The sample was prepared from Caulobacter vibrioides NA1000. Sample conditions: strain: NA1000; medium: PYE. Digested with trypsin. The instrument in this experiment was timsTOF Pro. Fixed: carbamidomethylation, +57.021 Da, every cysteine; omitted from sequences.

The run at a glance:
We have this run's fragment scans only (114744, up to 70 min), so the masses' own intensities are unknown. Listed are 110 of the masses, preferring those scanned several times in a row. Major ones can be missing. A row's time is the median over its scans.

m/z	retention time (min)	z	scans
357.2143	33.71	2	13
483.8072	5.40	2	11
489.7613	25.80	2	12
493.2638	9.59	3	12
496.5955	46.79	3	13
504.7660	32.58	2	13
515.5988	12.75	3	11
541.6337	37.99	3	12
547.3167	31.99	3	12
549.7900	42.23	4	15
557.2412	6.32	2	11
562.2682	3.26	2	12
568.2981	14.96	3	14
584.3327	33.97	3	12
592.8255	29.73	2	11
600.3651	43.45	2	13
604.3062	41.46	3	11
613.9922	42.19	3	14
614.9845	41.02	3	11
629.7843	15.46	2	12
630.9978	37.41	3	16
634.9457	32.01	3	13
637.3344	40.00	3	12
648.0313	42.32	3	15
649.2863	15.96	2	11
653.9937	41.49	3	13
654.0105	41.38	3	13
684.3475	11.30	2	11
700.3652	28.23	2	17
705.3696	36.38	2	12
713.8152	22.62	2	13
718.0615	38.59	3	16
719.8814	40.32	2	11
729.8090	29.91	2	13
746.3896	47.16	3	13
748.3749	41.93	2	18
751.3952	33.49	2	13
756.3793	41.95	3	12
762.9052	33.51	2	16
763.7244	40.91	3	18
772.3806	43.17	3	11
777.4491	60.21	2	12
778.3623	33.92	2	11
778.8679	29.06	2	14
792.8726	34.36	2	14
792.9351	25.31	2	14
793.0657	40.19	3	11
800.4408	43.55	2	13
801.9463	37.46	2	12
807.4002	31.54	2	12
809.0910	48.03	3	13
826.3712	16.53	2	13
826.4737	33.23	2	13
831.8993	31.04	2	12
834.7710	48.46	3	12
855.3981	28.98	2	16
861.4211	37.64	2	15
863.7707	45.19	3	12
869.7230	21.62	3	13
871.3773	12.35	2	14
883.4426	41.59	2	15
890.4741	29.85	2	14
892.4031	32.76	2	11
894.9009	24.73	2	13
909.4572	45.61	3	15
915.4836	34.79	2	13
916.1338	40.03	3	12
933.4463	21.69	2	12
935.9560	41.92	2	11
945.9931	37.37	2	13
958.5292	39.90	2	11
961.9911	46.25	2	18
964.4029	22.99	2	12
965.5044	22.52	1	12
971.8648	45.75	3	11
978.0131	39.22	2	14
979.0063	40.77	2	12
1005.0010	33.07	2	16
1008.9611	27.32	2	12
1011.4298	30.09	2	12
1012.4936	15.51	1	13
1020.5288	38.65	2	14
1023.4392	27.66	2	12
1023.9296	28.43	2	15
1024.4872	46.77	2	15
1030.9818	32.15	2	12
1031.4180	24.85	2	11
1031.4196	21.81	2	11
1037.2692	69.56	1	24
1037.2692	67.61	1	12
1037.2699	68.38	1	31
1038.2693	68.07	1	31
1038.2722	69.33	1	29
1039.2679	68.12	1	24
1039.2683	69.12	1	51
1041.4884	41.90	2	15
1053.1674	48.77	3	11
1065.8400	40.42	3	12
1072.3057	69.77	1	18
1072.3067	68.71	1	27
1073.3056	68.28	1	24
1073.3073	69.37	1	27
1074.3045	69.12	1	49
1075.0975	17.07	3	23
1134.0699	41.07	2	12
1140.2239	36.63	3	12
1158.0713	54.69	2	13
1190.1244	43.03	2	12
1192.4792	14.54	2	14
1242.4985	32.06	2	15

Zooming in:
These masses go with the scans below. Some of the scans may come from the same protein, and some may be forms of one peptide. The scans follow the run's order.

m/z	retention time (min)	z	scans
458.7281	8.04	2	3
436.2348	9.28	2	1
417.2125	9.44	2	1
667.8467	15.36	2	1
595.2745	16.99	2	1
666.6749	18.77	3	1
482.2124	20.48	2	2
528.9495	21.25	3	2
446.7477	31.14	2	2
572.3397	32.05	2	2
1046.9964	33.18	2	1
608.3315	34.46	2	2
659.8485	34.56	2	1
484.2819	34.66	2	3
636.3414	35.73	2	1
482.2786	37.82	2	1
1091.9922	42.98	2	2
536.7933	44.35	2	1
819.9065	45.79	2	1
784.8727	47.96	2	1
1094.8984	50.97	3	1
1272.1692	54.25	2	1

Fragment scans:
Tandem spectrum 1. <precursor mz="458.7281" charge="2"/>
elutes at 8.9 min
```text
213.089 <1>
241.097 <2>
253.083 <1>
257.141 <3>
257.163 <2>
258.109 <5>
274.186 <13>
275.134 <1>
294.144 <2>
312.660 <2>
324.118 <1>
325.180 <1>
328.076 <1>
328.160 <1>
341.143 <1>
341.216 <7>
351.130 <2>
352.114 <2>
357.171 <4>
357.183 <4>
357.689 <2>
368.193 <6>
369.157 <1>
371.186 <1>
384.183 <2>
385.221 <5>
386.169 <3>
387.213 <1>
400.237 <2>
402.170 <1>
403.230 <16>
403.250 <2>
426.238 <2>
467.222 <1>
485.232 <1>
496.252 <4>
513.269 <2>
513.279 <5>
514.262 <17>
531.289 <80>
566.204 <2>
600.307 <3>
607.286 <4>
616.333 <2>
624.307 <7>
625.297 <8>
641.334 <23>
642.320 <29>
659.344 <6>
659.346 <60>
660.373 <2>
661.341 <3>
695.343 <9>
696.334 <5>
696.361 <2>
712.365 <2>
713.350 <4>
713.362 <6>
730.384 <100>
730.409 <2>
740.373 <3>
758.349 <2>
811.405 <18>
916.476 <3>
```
Ranked matches:
* DAAQQEVR - 99%
From: Methyl-accepting chemotaxis protein (CCNA_03247, A0A0H3CEE6)
Explained peaks: [(274.186, "y2"), (403.230, "y3"), (531.289, "y4"), (659.346, "y5"), (730.384, "y6"), (258.109, "b3"), (386.169, "b4"), (257.163, "y2-NH3"), (385.221, "y3-H2O"), (513.279, "y4-H2O"), (514.262, "y4-NH3"), (257.141, "y4-H2O++"), (641.334, "y5-H2O"), (642.320, "y5-NH3"), (713.362, "y6-NH3"), (357.183, "y6-NH3++"), (328.160, "internal AQQ"), (485.232, "internal QQEV")]

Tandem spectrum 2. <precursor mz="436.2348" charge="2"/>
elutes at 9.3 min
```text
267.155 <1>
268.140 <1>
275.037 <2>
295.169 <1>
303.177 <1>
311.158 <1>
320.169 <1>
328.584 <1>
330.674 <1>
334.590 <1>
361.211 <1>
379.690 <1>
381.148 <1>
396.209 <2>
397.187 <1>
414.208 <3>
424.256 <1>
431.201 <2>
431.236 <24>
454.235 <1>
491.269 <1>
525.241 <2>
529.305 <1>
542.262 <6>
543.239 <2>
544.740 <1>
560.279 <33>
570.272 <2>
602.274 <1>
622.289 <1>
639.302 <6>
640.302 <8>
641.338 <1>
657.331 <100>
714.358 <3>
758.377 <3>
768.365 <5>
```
Ranked matches:
* LTPEQQR - 99%
From: Peptidyl-dipeptidase DCP (CCNA_03816, A0A0H3CG38)
Explained peaks: [(303.177, "y2"), (431.236, "y3"), (560.279, "y4"), (657.331, "y5"), (758.377, "y6"), (379.690, "y6++"), (414.208, "y3-NH3"), (542.262, "y4-H2O"), (640.302, "y5-NH3")]

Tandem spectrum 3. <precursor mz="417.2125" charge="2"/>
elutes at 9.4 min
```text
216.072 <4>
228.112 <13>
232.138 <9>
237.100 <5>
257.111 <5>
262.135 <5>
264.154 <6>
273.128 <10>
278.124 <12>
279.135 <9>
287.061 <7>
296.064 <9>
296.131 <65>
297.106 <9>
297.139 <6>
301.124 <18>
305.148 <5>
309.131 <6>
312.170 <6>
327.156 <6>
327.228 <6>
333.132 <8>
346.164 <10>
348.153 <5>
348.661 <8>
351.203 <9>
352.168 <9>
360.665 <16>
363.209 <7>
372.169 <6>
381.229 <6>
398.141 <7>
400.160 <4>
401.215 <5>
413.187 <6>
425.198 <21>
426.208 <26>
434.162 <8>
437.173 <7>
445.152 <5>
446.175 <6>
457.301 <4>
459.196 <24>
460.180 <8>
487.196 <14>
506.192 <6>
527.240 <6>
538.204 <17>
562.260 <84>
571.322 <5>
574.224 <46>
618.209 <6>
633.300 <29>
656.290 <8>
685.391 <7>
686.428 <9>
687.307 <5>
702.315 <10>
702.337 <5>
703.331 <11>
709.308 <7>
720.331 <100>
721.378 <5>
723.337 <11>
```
Ranked matches:
* LSAHYDK - 99%
From: Peptidyl-dipeptidase DCP (CCNA_03816, A0A0H3CG38)
Explained peaks: [(262.135, "y2"), (425.198, "y3"), (562.260, "y4"), (633.300, "y5"), (720.331, "y6"), (360.665, "y6++"), (687.307, "b6"), (702.315, "y6-H2O"), (459.196, "internal SAHY")]

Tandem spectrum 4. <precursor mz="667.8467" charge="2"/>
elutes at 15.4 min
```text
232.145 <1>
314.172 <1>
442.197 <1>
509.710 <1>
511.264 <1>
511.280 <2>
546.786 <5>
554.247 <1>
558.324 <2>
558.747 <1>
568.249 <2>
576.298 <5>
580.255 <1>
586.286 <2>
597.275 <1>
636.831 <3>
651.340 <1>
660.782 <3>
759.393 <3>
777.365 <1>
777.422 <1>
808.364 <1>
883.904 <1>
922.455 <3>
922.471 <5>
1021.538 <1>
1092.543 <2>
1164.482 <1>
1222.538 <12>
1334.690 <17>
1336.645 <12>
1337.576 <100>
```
Ranked matches:
* IEAVYNSPDKAK - 90%
From: Peptidyl-dipeptidase DCP (CCNA_03816, A0A0H3CG38)
Explained peaks: [(558.324, "y5"), (759.393, "y7"), (922.455, "y8"), (1021.538, "y9"), (511.264, "y9++"), (1092.543, "y10"), (546.786, "y10++"), (314.172, "b3"), (576.298, "b5"), (777.365, "b7"), (586.286, "b11-NH3++"), (1334.690, "p")]

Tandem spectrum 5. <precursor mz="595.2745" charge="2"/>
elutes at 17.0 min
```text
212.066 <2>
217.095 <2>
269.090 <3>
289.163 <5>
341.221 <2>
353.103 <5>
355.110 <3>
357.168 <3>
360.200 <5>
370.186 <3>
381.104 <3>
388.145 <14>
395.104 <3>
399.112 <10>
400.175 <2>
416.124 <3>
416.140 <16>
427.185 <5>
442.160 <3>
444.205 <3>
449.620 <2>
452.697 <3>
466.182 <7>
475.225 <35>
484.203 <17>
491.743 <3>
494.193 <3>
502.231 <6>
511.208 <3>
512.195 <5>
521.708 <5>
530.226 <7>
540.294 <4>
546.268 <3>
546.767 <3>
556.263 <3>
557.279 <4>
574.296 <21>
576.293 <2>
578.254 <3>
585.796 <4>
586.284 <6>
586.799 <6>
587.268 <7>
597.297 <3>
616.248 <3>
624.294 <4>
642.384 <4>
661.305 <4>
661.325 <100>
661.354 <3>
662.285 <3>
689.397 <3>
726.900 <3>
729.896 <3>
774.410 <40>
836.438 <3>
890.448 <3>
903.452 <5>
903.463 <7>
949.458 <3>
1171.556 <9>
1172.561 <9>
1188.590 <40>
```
Ranked matches:
* GDNEISVDANR - 99%
From: Methyl-accepting chemotaxis protein (CCNA_03247, A0A0H3CEE6)
Explained peaks: [(289.163, "y2"), (360.200, "y3"), (475.225, "y4"), (574.296, "y5"), (661.325, "y6"), (774.410, "y7"), (903.452, "y8"), (416.140, "b4"), (616.248, "b6"), (269.090, "b3-H2O"), (399.112, "b4-NH3"), (511.208, "b5-H2O"), (512.195, "b5-NH3"), (388.145, "a4"), (444.205, "internal NEIS")]

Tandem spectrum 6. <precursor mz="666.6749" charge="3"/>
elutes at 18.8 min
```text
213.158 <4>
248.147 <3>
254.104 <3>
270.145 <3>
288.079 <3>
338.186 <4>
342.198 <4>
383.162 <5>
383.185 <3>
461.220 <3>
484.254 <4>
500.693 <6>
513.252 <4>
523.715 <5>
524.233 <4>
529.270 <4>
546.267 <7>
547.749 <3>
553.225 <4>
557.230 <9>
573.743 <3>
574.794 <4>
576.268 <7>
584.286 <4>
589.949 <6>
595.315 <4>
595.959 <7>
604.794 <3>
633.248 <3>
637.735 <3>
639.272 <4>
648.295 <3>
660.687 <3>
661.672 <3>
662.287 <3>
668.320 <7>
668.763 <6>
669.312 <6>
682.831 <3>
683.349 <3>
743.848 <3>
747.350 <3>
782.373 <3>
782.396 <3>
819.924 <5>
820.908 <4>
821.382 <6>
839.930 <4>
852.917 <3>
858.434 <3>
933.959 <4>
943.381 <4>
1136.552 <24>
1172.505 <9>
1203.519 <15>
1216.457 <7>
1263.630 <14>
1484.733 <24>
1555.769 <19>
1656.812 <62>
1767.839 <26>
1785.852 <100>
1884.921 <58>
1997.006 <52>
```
Ranked matches:
* IVETAGYKPQEHVDHFK - 99%
From: Nitropropane dioxygenase/trans-enoyl-CoA reductase family (CCNA_03085, A0A0H3CC85)
Explained peaks: [(546.267, "y4"), (782.396, "y6"), (1136.552, "y9"), (1484.733, "y12"), (1555.769, "y13"), (1656.812, "y14"), (1785.852, "y15"), (595.959, "y15+++"), (1884.921, "y16"), (213.158, "b2"), (342.198, "b3"), (852.917, "b15++"), (383.185, "y6-NH3++"), (1767.839, "y15-H2O"), (933.959, "y16-H2O++")]

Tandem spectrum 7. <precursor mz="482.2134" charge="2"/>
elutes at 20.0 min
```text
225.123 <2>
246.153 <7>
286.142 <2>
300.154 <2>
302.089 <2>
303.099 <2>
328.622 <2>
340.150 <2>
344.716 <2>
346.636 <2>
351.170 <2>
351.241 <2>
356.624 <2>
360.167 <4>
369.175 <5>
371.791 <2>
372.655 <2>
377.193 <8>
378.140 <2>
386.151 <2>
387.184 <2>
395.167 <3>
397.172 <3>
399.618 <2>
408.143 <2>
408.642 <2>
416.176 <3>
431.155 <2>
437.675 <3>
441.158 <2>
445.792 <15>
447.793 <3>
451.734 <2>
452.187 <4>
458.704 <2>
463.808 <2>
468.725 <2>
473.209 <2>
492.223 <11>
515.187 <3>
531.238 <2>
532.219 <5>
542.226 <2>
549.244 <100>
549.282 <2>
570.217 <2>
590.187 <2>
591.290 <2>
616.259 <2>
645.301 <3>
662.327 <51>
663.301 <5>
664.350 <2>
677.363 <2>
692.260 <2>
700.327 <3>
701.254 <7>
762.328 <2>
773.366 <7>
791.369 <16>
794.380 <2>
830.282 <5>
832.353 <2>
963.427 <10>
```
Ranked matches:
* GDELGDMAR - 99%
From: Methyl-accepting chemotaxis protein (CCNA_03247, A0A0H3CEE6)
Explained peaks: [(246.153, "y2"), (377.193, "y3"), (492.223, "y4"), (549.244, "y5"), (662.327, "y6"), (791.369, "y7"), (360.167, "y3-NH3"), (531.238, "y5-H2O"), (532.219, "y5-NH3"), (645.301, "y6-NH3"), (773.366, "y7-H2O"), (387.184, "y7-H2O++"), (397.172, "b4-H2O"), (473.209, "p-H2O++"), (286.142, "internal LGD"), (300.154, "internal ELG")]

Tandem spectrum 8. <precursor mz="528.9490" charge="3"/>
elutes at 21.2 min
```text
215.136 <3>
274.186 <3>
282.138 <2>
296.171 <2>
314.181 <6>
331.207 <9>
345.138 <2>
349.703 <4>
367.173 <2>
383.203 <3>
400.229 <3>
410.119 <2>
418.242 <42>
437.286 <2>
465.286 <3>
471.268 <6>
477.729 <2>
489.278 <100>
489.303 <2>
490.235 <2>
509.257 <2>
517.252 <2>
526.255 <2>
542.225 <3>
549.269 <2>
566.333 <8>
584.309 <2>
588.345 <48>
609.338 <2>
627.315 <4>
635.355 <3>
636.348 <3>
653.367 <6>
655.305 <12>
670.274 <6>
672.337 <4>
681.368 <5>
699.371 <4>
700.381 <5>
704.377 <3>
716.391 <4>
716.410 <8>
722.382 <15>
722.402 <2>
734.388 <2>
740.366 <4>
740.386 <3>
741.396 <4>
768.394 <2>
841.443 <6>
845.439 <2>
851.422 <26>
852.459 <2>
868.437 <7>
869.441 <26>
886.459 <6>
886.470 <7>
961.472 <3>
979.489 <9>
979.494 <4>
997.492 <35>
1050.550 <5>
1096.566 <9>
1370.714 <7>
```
Ranked matches:
* TLIHTSSEQVASGVR - 99%
From: Methyl-accepting chemotaxis protein (CCNA_03247, A0A0H3CEE6)
Explained peaks: [(274.186, "y2"), (331.207, "y3"), (418.242, "y4"), (489.278, "y5"), (588.345, "y6"), (716.410, "y7"), (845.439, "y8"), (1370.714, "y13"), (215.136, "b2"), (465.286, "b4"), (566.333, "b5"), (653.367, "b6"), (740.386, "b7"), (869.441, "b8"), (997.492, "b9"), (1096.566, "b10"), (584.309, "b11++"), (314.181, "y3-NH3"), (400.229, "y4-H2O"), (471.268, "y5-H2O"), (699.371, "y7-NH3"), (349.703, "y7-H2O++"), (635.355, "b6-H2O"), (722.382, "b7-H2O"), (851.422, "b8-H2O"), (979.489, "b9-H2O"), (437.286, "a4"), (841.443, "a8"), (345.138, "internal SEQ")]

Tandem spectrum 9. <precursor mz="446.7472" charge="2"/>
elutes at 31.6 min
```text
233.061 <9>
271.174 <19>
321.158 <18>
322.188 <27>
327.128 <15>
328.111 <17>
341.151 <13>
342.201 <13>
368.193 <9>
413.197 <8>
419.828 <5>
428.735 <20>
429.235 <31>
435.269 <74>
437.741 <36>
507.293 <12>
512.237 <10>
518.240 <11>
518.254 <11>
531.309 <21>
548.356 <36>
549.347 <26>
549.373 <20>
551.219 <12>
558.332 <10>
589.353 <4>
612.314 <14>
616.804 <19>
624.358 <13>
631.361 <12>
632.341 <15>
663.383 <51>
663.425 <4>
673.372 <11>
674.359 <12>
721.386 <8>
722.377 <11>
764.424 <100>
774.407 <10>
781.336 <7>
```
Ranked matches:
* QTDLIFR - 99%
From: Nitropropane dioxygenase/trans-enoyl-CoA reductase family (CCNA_03085, A0A0H3CC85)
Explained peaks: [(322.188, "y2"), (435.269, "y3"), (548.356, "y4"), (663.383, "y5"), (764.424, "y6"), (327.128, "b3-H2O"), (328.111, "b3-NH3"), (437.741, "p-H2O++"), (342.201, "internal DLI")]

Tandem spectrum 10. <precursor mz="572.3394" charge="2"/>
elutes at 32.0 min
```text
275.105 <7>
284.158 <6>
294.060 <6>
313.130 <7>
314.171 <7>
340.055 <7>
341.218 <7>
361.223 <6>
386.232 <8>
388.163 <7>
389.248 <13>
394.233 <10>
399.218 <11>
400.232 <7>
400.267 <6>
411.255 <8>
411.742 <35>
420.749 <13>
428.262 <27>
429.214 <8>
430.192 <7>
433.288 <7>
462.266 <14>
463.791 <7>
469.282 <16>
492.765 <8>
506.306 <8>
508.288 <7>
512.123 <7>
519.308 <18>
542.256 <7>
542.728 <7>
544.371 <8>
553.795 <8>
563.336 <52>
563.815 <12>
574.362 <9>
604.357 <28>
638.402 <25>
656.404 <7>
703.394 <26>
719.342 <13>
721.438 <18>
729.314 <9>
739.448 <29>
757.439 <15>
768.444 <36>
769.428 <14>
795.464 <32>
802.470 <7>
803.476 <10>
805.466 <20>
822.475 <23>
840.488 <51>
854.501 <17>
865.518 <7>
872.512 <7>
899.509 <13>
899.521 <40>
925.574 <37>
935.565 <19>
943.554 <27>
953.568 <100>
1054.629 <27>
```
Ranked matches:
* SIARPITTLTA - 99%
From: Methyl-accepting chemotaxis protein (CCNA_03247, A0A0H3CEE6)
Explained peaks: [(872.512, "y8"), (943.554, "y9"), (428.262, "b4"), (638.402, "b6"), (739.448, "b7"), (840.488, "b8"), (420.749, "b8++"), (953.568, "b9"), (1054.629, "b10"), (854.501, "y8-H2O"), (508.288, "b5-NH3"), (721.438, "b7-H2O"), (361.223, "b7-H2O++"), (822.475, "b8-H2O"), (411.742, "b8-H2O++"), (935.565, "b9-H2O"), (519.308, "b10-NH3++"), (400.267, "a4"), (925.574, "a9"), (563.336, "p-H2O++")]

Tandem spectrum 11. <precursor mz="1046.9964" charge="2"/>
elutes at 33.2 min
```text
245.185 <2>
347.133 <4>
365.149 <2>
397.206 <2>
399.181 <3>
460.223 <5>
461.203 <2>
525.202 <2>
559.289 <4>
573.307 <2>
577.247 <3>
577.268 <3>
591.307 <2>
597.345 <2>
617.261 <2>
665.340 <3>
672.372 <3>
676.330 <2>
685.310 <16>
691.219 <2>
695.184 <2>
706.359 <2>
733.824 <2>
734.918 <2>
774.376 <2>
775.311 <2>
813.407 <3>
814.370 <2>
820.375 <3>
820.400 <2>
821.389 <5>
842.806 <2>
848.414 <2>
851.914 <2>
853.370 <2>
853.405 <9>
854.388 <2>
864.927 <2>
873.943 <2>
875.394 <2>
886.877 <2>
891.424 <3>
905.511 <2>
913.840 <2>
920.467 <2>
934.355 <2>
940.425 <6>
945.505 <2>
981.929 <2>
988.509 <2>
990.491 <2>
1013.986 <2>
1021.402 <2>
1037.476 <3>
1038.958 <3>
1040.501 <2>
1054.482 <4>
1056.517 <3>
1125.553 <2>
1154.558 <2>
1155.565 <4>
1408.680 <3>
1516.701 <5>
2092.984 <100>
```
Ranked matches:
* YNSLVGADAYVSPAPNDDPK - 90%
From: ATP-dependent helicase (CCNA_02121, A0A0H3C9U7)
Explained peaks: [(685.310, "y6"), (853.405, "y8"), (940.425, "y9"), (1516.701, "y15"), (864.927, "y17++"), (365.149, "b3"), (820.375, "b8"), (891.424, "b9"), (1054.482, "b10"), (1408.680, "b14"), (347.133, "b3-H2O"), (460.223, "b4-H2O"), (461.203, "b4-NH3"), (559.289, "b5-H2O"), (1037.476, "b10-NH3"), (2092.984, "p")]

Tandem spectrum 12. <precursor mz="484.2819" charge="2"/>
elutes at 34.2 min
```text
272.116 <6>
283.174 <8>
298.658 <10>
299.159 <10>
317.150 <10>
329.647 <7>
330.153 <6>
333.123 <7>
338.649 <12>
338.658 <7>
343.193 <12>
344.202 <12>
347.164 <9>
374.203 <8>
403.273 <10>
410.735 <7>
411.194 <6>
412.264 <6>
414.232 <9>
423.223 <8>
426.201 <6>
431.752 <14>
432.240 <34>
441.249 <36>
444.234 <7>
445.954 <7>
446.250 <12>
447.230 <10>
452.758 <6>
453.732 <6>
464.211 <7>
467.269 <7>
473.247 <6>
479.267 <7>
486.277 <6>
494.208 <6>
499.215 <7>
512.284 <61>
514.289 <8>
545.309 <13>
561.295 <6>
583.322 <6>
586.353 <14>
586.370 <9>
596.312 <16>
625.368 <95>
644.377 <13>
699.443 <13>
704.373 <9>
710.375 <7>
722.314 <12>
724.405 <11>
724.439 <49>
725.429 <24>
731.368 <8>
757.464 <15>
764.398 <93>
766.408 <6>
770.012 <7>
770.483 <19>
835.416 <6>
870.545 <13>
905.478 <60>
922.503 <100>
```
Ranked matches:
* DKVIAFFK - 98%
From: Esterase lipase family protein (CCNA_00037, A0A0H3C2K6)
Explained peaks: [(441.249, "y3"), (512.284, "y4"), (625.368, "y5"), (724.439, "y6"), (343.193, "b3"), (479.267, "internal IAFF")]

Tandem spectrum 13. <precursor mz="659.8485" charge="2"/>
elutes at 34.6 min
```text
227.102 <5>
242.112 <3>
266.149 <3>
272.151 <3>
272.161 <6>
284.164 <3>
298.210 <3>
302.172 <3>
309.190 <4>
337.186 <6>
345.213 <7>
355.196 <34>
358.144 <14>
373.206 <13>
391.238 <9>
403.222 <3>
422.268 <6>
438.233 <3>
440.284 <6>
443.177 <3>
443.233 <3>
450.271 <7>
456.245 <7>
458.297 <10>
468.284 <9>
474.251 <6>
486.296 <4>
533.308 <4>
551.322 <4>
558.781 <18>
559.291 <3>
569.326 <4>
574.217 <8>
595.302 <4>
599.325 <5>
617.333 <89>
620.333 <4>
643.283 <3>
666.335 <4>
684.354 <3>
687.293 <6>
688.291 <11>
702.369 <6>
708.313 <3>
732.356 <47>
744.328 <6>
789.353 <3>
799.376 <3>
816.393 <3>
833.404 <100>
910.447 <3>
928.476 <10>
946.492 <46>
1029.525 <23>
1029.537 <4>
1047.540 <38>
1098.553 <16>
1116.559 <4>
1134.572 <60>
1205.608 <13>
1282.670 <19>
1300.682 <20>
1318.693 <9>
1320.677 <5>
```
Ranked matches:
* LASTLTDPEMLK - 99%
From: Methyl-accepting chemotaxis protein (CCNA_03247, A0A0H3CEE6)
Explained peaks: [(391.238, "y3"), (617.333, "y5"), (732.356, "y6"), (833.404, "y7"), (946.492, "y8"), (1047.540, "y9"), (1134.572, "y10"), (1205.608, "y11"), (272.161, "b3"), (373.206, "b4"), (486.296, "b5"), (702.369, "b7"), (599.325, "y5-H2O"), (1029.525, "y9-H2O"), (1116.559, "y10-H2O"), (558.781, "y10-H2O++"), (355.196, "b4-H2O"), (468.284, "b5-H2O"), (569.326, "b6-H2O"), (684.354, "b7-H2O"), (910.447, "b9-H2O"), (345.213, "a4"), (458.297, "a5"), (1318.693, "p"), (227.102, "internal PE"), (302.172, "internal STL"), (358.144, "internal PEM"), (403.222, "internal STLT"), (443.177, "internal TDPE")]

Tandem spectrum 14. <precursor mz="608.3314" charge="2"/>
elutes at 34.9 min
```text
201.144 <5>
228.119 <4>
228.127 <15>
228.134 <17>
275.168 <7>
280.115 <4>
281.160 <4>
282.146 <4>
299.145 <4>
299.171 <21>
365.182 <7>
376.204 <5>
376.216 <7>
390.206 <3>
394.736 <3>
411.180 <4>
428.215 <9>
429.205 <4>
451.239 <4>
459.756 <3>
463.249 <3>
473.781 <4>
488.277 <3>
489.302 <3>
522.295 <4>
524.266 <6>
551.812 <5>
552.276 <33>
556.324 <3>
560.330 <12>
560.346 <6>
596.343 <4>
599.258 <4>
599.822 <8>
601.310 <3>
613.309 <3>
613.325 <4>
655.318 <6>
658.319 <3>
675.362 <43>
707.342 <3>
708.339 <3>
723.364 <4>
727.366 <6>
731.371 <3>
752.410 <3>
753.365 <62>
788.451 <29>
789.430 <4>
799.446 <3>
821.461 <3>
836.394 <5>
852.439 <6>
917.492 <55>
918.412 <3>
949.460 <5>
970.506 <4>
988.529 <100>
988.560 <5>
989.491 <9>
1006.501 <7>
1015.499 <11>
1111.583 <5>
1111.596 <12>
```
Ranked matches:
* NLAEIDAITAGK - 99%
From: Peptidyl-dipeptidase DCP (CCNA_03816, A0A0H3CG38)
Explained peaks: [(275.168, "y3"), (376.216, "y4"), (489.302, "y5"), (560.346, "y6"), (675.362, "y7"), (788.451, "y8"), (394.736, "y8++"), (917.492, "y9"), (988.529, "y10"), (228.134, "b2"), (299.171, "b3"), (428.215, "b4"), (727.366, "b7"), (970.506, "y10-H2O"), (281.160, "b3-H2O"), (282.146, "b3-NH3"), (411.180, "b4-NH3"), (524.266, "b5-NH3"), (599.822, "p-NH3++")]

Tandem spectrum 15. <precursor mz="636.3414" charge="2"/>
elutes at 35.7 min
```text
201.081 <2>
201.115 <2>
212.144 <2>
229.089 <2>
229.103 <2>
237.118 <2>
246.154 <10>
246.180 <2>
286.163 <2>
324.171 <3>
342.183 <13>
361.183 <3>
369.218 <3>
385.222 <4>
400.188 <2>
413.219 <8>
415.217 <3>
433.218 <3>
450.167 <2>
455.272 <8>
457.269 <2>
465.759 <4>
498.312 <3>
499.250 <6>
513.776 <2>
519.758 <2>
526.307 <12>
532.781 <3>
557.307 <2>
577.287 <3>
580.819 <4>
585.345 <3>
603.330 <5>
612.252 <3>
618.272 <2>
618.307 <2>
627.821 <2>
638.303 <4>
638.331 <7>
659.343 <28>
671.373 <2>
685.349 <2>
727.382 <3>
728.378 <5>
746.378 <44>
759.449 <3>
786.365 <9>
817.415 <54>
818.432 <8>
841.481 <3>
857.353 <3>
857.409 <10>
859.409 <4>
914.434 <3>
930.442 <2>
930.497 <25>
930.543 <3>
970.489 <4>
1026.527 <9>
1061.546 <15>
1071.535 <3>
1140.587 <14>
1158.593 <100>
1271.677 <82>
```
Ranked matches:
* IPMLASGGIADAR - 99%
From: Nitropropane dioxygenase/trans-enoyl-CoA reductase family (CCNA_03085, A0A0H3CC85)
Explained peaks: [(246.154, "y2"), (361.183, "y3"), (659.343, "y7"), (746.378, "y8"), (817.415, "y9"), (930.497, "y10"), (465.759, "y10++"), (1061.546, "y11"), (1158.593, "y12"), (342.183, "b3"), (455.272, "b4"), (526.307, "b5"), (727.382, "b8"), (1026.527, "b11"), (728.378, "y8-H2O"), (1140.587, "y12-H2O"), (324.171, "b3-H2O"), (498.312, "a5"), (627.821, "p-NH3++"), (1271.677, "p"), (413.219, "internal PMLA")]
Probably co-isolated: AETIAFDDYVK [z=2] - y2 246.180, b4 415.217, y6 786.365, y8 970.489, y9 1071.535

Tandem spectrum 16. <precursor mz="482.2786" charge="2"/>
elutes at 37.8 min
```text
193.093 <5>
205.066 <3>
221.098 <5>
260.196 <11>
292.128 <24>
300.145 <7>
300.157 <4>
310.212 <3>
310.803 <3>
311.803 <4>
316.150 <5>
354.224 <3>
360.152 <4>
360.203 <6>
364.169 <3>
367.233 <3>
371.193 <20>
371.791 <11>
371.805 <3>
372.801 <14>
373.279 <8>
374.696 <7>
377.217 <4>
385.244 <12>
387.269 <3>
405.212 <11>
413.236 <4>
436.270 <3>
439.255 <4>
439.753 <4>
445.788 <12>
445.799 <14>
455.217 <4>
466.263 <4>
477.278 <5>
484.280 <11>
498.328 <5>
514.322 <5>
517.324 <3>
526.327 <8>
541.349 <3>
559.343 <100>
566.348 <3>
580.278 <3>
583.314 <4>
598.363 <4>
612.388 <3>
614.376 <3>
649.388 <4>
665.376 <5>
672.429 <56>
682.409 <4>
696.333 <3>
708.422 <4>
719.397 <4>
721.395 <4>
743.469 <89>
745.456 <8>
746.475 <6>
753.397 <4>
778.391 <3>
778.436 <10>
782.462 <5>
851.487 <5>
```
Ranked matches:
* GYAIGEILK - 99%
From: Esterase lipase family protein (CCNA_00037, A0A0H3C2K6)
Explained peaks: [(260.196, "y2"), (373.279, "y3"), (559.343, "y5"), (672.429, "y6"), (743.469, "y7"), (292.128, "b3"), (405.212, "b4"), (377.217, "a4"), (300.157, "internal IGE"), (371.193, "internal AIGE"), (413.236, "internal IGEI")]

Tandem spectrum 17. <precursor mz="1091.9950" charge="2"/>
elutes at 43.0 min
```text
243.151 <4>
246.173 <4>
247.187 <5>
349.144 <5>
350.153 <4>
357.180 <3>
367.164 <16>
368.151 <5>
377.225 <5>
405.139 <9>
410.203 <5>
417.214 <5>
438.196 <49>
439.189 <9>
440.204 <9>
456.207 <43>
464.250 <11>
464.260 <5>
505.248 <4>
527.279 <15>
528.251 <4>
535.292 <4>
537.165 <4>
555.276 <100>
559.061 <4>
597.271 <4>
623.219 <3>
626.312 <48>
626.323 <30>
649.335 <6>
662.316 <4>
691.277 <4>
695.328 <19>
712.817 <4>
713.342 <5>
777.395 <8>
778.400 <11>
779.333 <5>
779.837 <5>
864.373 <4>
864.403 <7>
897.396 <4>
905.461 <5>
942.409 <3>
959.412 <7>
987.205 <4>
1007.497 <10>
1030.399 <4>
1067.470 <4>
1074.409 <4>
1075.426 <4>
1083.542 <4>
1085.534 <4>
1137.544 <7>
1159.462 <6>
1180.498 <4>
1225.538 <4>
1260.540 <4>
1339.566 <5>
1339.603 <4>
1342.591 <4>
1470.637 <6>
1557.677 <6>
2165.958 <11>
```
Ranked matches:
* [Gln->pyro-Glu]-QVSSAVASMDSMTQQNASMVK - 99%
From: Methyl-accepting chemotaxis protein (CCNA_03247, A0A0H3CEE6)
Explained peaks: [(377.225, "y3"), (464.250, "y4"), (535.292, "y5"), (649.335, "y6"), (777.395, "y7"), (905.461, "y8"), (1137.544, "y10"), (1339.603, "y12"), (1470.637, "y13"), (1557.677, "y14"), (779.333, "y14++"), (864.403, "y16++"), (456.207, "b5"), (555.276, "b6"), (626.312, "b7"), (713.342, "b8"), (959.412, "b10"), (367.164, "b4-H2O"), (368.151, "b4-NH3"), (438.196, "b5-H2O"), (439.189, "b5-NH3"), (695.328, "b8-H2O"), (1159.462, "b12-H2O"), (1260.540, "b13-H2O"), (779.837, "y14++ M+1")]

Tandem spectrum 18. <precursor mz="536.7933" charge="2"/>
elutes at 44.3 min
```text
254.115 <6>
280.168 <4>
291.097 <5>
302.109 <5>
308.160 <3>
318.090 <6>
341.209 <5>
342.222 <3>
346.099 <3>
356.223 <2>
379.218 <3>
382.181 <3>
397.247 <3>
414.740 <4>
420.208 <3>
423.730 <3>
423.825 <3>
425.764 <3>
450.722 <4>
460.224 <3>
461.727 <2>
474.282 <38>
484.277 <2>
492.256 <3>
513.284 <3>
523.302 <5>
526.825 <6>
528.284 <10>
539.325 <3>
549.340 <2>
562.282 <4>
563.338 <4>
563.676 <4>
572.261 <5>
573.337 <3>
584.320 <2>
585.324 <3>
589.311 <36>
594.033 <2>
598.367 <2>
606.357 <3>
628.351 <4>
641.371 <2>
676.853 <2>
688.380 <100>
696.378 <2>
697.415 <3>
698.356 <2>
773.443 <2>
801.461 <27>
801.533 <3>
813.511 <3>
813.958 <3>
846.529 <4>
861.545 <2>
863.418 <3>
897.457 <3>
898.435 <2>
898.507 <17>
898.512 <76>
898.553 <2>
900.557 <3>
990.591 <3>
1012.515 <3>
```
Ranked matches:
* SSPIVDWLR - 99%
From: Esterase lipase family protein (CCNA_00037, A0A0H3C2K6)
Explained peaks: [(474.282, "y3"), (589.311, "y4"), (688.380, "y5"), (801.461, "y6"), (898.512, "y7"), (484.277, "b5"), (254.115, "b3-H2O"), (528.284, "p-NH3++"), (397.247, "internal SPIV")]

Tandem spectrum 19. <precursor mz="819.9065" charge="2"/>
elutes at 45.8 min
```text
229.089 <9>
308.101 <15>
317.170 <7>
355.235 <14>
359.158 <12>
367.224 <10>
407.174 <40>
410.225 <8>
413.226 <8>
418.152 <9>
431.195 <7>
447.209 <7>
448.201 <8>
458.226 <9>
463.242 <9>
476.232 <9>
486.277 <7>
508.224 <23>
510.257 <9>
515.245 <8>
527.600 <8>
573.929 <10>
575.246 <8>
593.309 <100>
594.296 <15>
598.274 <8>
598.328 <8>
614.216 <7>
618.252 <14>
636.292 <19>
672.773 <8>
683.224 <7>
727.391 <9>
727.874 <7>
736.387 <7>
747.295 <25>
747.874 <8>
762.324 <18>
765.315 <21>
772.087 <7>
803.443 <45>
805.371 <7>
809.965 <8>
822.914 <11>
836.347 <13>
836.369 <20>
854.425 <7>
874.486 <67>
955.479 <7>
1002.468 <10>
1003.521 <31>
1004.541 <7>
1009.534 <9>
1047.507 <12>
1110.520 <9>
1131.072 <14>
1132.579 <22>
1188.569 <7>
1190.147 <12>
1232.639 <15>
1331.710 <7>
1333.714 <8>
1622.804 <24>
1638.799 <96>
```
Ranked matches:
* FCVTQEAPIPMAFK - 99%
From: Nitropropane dioxygenase/trans-enoyl-CoA reductase family (CCNA_03085, A0A0H3CC85)
Explained peaks: [(593.309, "y5"), (803.443, "y7"), (874.486, "y8"), (1003.521, "y9"), (1232.639, "y11"), (1331.710, "y12"), (308.101, "b2"), (407.174, "b3"), (508.224, "b4"), (636.292, "b5"), (765.315, "b6"), (836.369, "b7"), (1638.799, "p"), (359.158, "internal TQE"), (447.209, "internal PMAF"), (458.226, "internal VTQE")]

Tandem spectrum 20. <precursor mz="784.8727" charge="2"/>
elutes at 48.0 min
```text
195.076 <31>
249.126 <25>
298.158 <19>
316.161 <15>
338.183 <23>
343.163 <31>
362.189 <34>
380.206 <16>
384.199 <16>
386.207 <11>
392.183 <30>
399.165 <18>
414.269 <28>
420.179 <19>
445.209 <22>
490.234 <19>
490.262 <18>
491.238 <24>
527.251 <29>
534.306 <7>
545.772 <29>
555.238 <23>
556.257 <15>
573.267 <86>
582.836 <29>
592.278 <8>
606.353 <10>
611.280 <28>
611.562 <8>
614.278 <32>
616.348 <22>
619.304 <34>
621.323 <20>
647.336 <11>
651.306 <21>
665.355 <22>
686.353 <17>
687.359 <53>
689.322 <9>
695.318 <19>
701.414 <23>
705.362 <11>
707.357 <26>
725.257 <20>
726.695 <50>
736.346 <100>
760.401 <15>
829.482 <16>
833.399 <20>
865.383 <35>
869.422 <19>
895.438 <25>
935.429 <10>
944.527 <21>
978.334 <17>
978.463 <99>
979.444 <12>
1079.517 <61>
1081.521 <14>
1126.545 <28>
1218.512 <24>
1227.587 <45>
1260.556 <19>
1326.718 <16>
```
Ranked matches:
* EGGVFTLEPWDYR - 99%
From: Peptidyl-dipeptidase DCP (CCNA_03816, A0A0H3CG38)
Explained peaks: [(338.183, "y2"), (736.346, "y5"), (865.383, "y6"), (978.463, "y7"), (1079.517, "y8"), (343.163, "b4"), (490.234, "b5"), (833.399, "b8"), (573.267, "b6-H2O"), (686.353, "b7-H2O"), (399.165, "internal PWD")]

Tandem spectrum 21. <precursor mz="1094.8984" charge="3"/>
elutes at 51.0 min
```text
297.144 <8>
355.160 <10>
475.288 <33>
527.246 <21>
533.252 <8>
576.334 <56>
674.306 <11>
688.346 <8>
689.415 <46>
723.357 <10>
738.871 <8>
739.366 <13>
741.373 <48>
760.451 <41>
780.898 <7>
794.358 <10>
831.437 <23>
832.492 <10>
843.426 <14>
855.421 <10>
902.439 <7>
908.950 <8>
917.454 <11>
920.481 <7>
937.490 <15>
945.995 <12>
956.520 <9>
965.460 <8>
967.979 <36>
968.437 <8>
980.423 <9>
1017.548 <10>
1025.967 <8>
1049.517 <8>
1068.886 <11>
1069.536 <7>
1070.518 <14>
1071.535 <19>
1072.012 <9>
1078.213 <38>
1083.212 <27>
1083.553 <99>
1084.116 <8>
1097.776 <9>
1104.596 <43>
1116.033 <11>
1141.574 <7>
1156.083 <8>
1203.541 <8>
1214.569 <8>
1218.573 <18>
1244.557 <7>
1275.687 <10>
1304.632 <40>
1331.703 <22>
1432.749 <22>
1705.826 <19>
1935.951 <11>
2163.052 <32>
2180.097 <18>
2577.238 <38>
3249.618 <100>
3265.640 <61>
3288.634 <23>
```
Ranked matches: no peptide assigned

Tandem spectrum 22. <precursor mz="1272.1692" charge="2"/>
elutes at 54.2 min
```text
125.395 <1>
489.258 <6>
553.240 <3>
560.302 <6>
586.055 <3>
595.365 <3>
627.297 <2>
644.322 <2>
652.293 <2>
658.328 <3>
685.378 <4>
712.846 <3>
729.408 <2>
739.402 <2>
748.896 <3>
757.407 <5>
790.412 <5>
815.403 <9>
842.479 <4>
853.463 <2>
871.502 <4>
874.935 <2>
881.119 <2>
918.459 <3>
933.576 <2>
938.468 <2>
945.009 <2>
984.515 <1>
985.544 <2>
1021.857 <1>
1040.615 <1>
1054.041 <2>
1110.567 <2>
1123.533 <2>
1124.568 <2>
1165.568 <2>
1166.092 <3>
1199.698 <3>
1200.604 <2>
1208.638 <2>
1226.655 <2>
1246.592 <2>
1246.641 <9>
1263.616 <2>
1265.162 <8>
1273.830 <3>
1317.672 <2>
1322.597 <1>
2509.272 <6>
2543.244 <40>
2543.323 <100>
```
Ranked matches:
* IVDTNTLINEIALNTETQADNLK - 90%
From: Methyl-accepting chemotaxis protein (CCNA_03247, A0A0H3CEE6)
Explained peaks: [(489.258, "y4"), (560.302, "y5"), (918.459, "y8"), (1246.641, "y11"), (1317.672, "y12"), (1166.092, "y21++"), (644.322, "b6"), (757.407, "b7"), (1226.655, "b11"), (627.297, "b6-NH3"), (739.402, "b7-H2O"), (853.463, "b8-NH3"), (1208.638, "b11-H2O"), (729.408, "a7"), (2543.323, "p")]

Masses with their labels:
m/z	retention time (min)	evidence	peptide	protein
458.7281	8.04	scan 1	DAAQQEVR	Methyl-accepting chemotaxis protein (A0A0H3CEE6)
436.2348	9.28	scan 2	LTPEQQR	Peptidyl-dipeptidase DCP (A0A0H3CG38)
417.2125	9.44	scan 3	LSAHYDK	Peptidyl-dipeptidase DCP (A0A0H3CG38)
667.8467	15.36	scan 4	IEAVYNSPDKAK	Peptidyl-dipeptidase DCP (A0A0H3CG38)
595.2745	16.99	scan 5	GDNEISVDANR	Methyl-accepting chemotaxis protein (A0A0H3CEE6)
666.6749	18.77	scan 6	IVETAGYKPQEHVDHFK	Nitropropane dioxygenase/trans-enoyl-CoA reductase family (A0A0H3CC85)
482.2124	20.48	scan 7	GDELGDMAR	Methyl-accepting chemotaxis protein (A0A0H3CEE6)
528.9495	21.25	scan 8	TLIHTSSEQVASGVR	Methyl-accepting chemotaxis protein (A0A0H3CEE6)
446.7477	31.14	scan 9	QTDLIFR	Nitropropane dioxygenase/trans-enoyl-CoA reductase family (A0A0H3CC85)
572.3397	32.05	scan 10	SIARPITTLTA	Methyl-accepting chemotaxis protein (A0A0H3CEE6)
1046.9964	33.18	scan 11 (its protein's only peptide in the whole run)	YNSLVGADAYVSPAPNDDPK	ATP-dependent helicase (A0A0H3C9U7) (rests on one peptide)
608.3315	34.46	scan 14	NLAEIDAITAGK	Peptidyl-dipeptidase DCP (A0A0H3CG38)
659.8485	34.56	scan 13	LASTLTDPEMLK	Methyl-accepting chemotaxis protein (A0A0H3CEE6)
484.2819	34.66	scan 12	DKVIAFFK	Esterase lipase family protein (A0A0H3C2K6)
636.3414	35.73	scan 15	IPMLASGGIADAR	Nitropropane dioxygenase/trans-enoyl-CoA reductase family (A0A0H3CC85)
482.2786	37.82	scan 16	GYAIGEILK	Esterase lipase family protein (A0A0H3C2K6)
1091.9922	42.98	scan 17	[Gln->pyro-Glu]-QVSSAVASMDSMTQQNASMVK	Methyl-accepting chemotaxis protein (A0A0H3CEE6)
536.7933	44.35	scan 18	SSPIVDWLR	Esterase lipase family protein (A0A0H3C2K6)
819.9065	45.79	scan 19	FCVTQEAPIPMAFK	Nitropropane dioxygenase/trans-enoyl-CoA reductase family (A0A0H3CC85)
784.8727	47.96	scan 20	EGGVFTLEPWDYR	Peptidyl-dipeptidase DCP (A0A0H3CG38)
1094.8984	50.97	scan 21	unknown	-
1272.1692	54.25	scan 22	IVDTNTLINEIALNTETQADNLK	Methyl-accepting chemotaxis protein (A0A0H3CEE6)

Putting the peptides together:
- Scans 1, 5, 7, 8, 10, 13, 17 and 22: 8 peptides of Methyl-accepting chemotaxis protein (CCNA_03247, A0A0H3CEE6). These scans cover residues 101-112, 142-149, 214-224, 232-251, 492-506 and 522-565 of its 613 residues.
- Scans 2, 3, 4, 14 and 20: 5 peptides of Peptidyl-dipeptidase DCP (CCNA_03816, A0A0H3CG38). These scans cover residues 65-76, 125-131, 142-160 and 350-362 of its 708 residues.
- Scans 6, 9, 15 and 19: 4 peptides of Nitropropane dioxygenase/trans-enoyl-CoA reductase family (CCNA_03085, A0A0H3CC85). These scans cover residues 98-114, 172-184, 203-216 and 226-232 of its 325 residues.
- Scans 12, 16 and 18: 3 peptides of Esterase lipase family protein (CCNA_00037, A0A0H3C2K6). These scans cover residues 76-84, 100-108 and 250-257 of its 262 residues.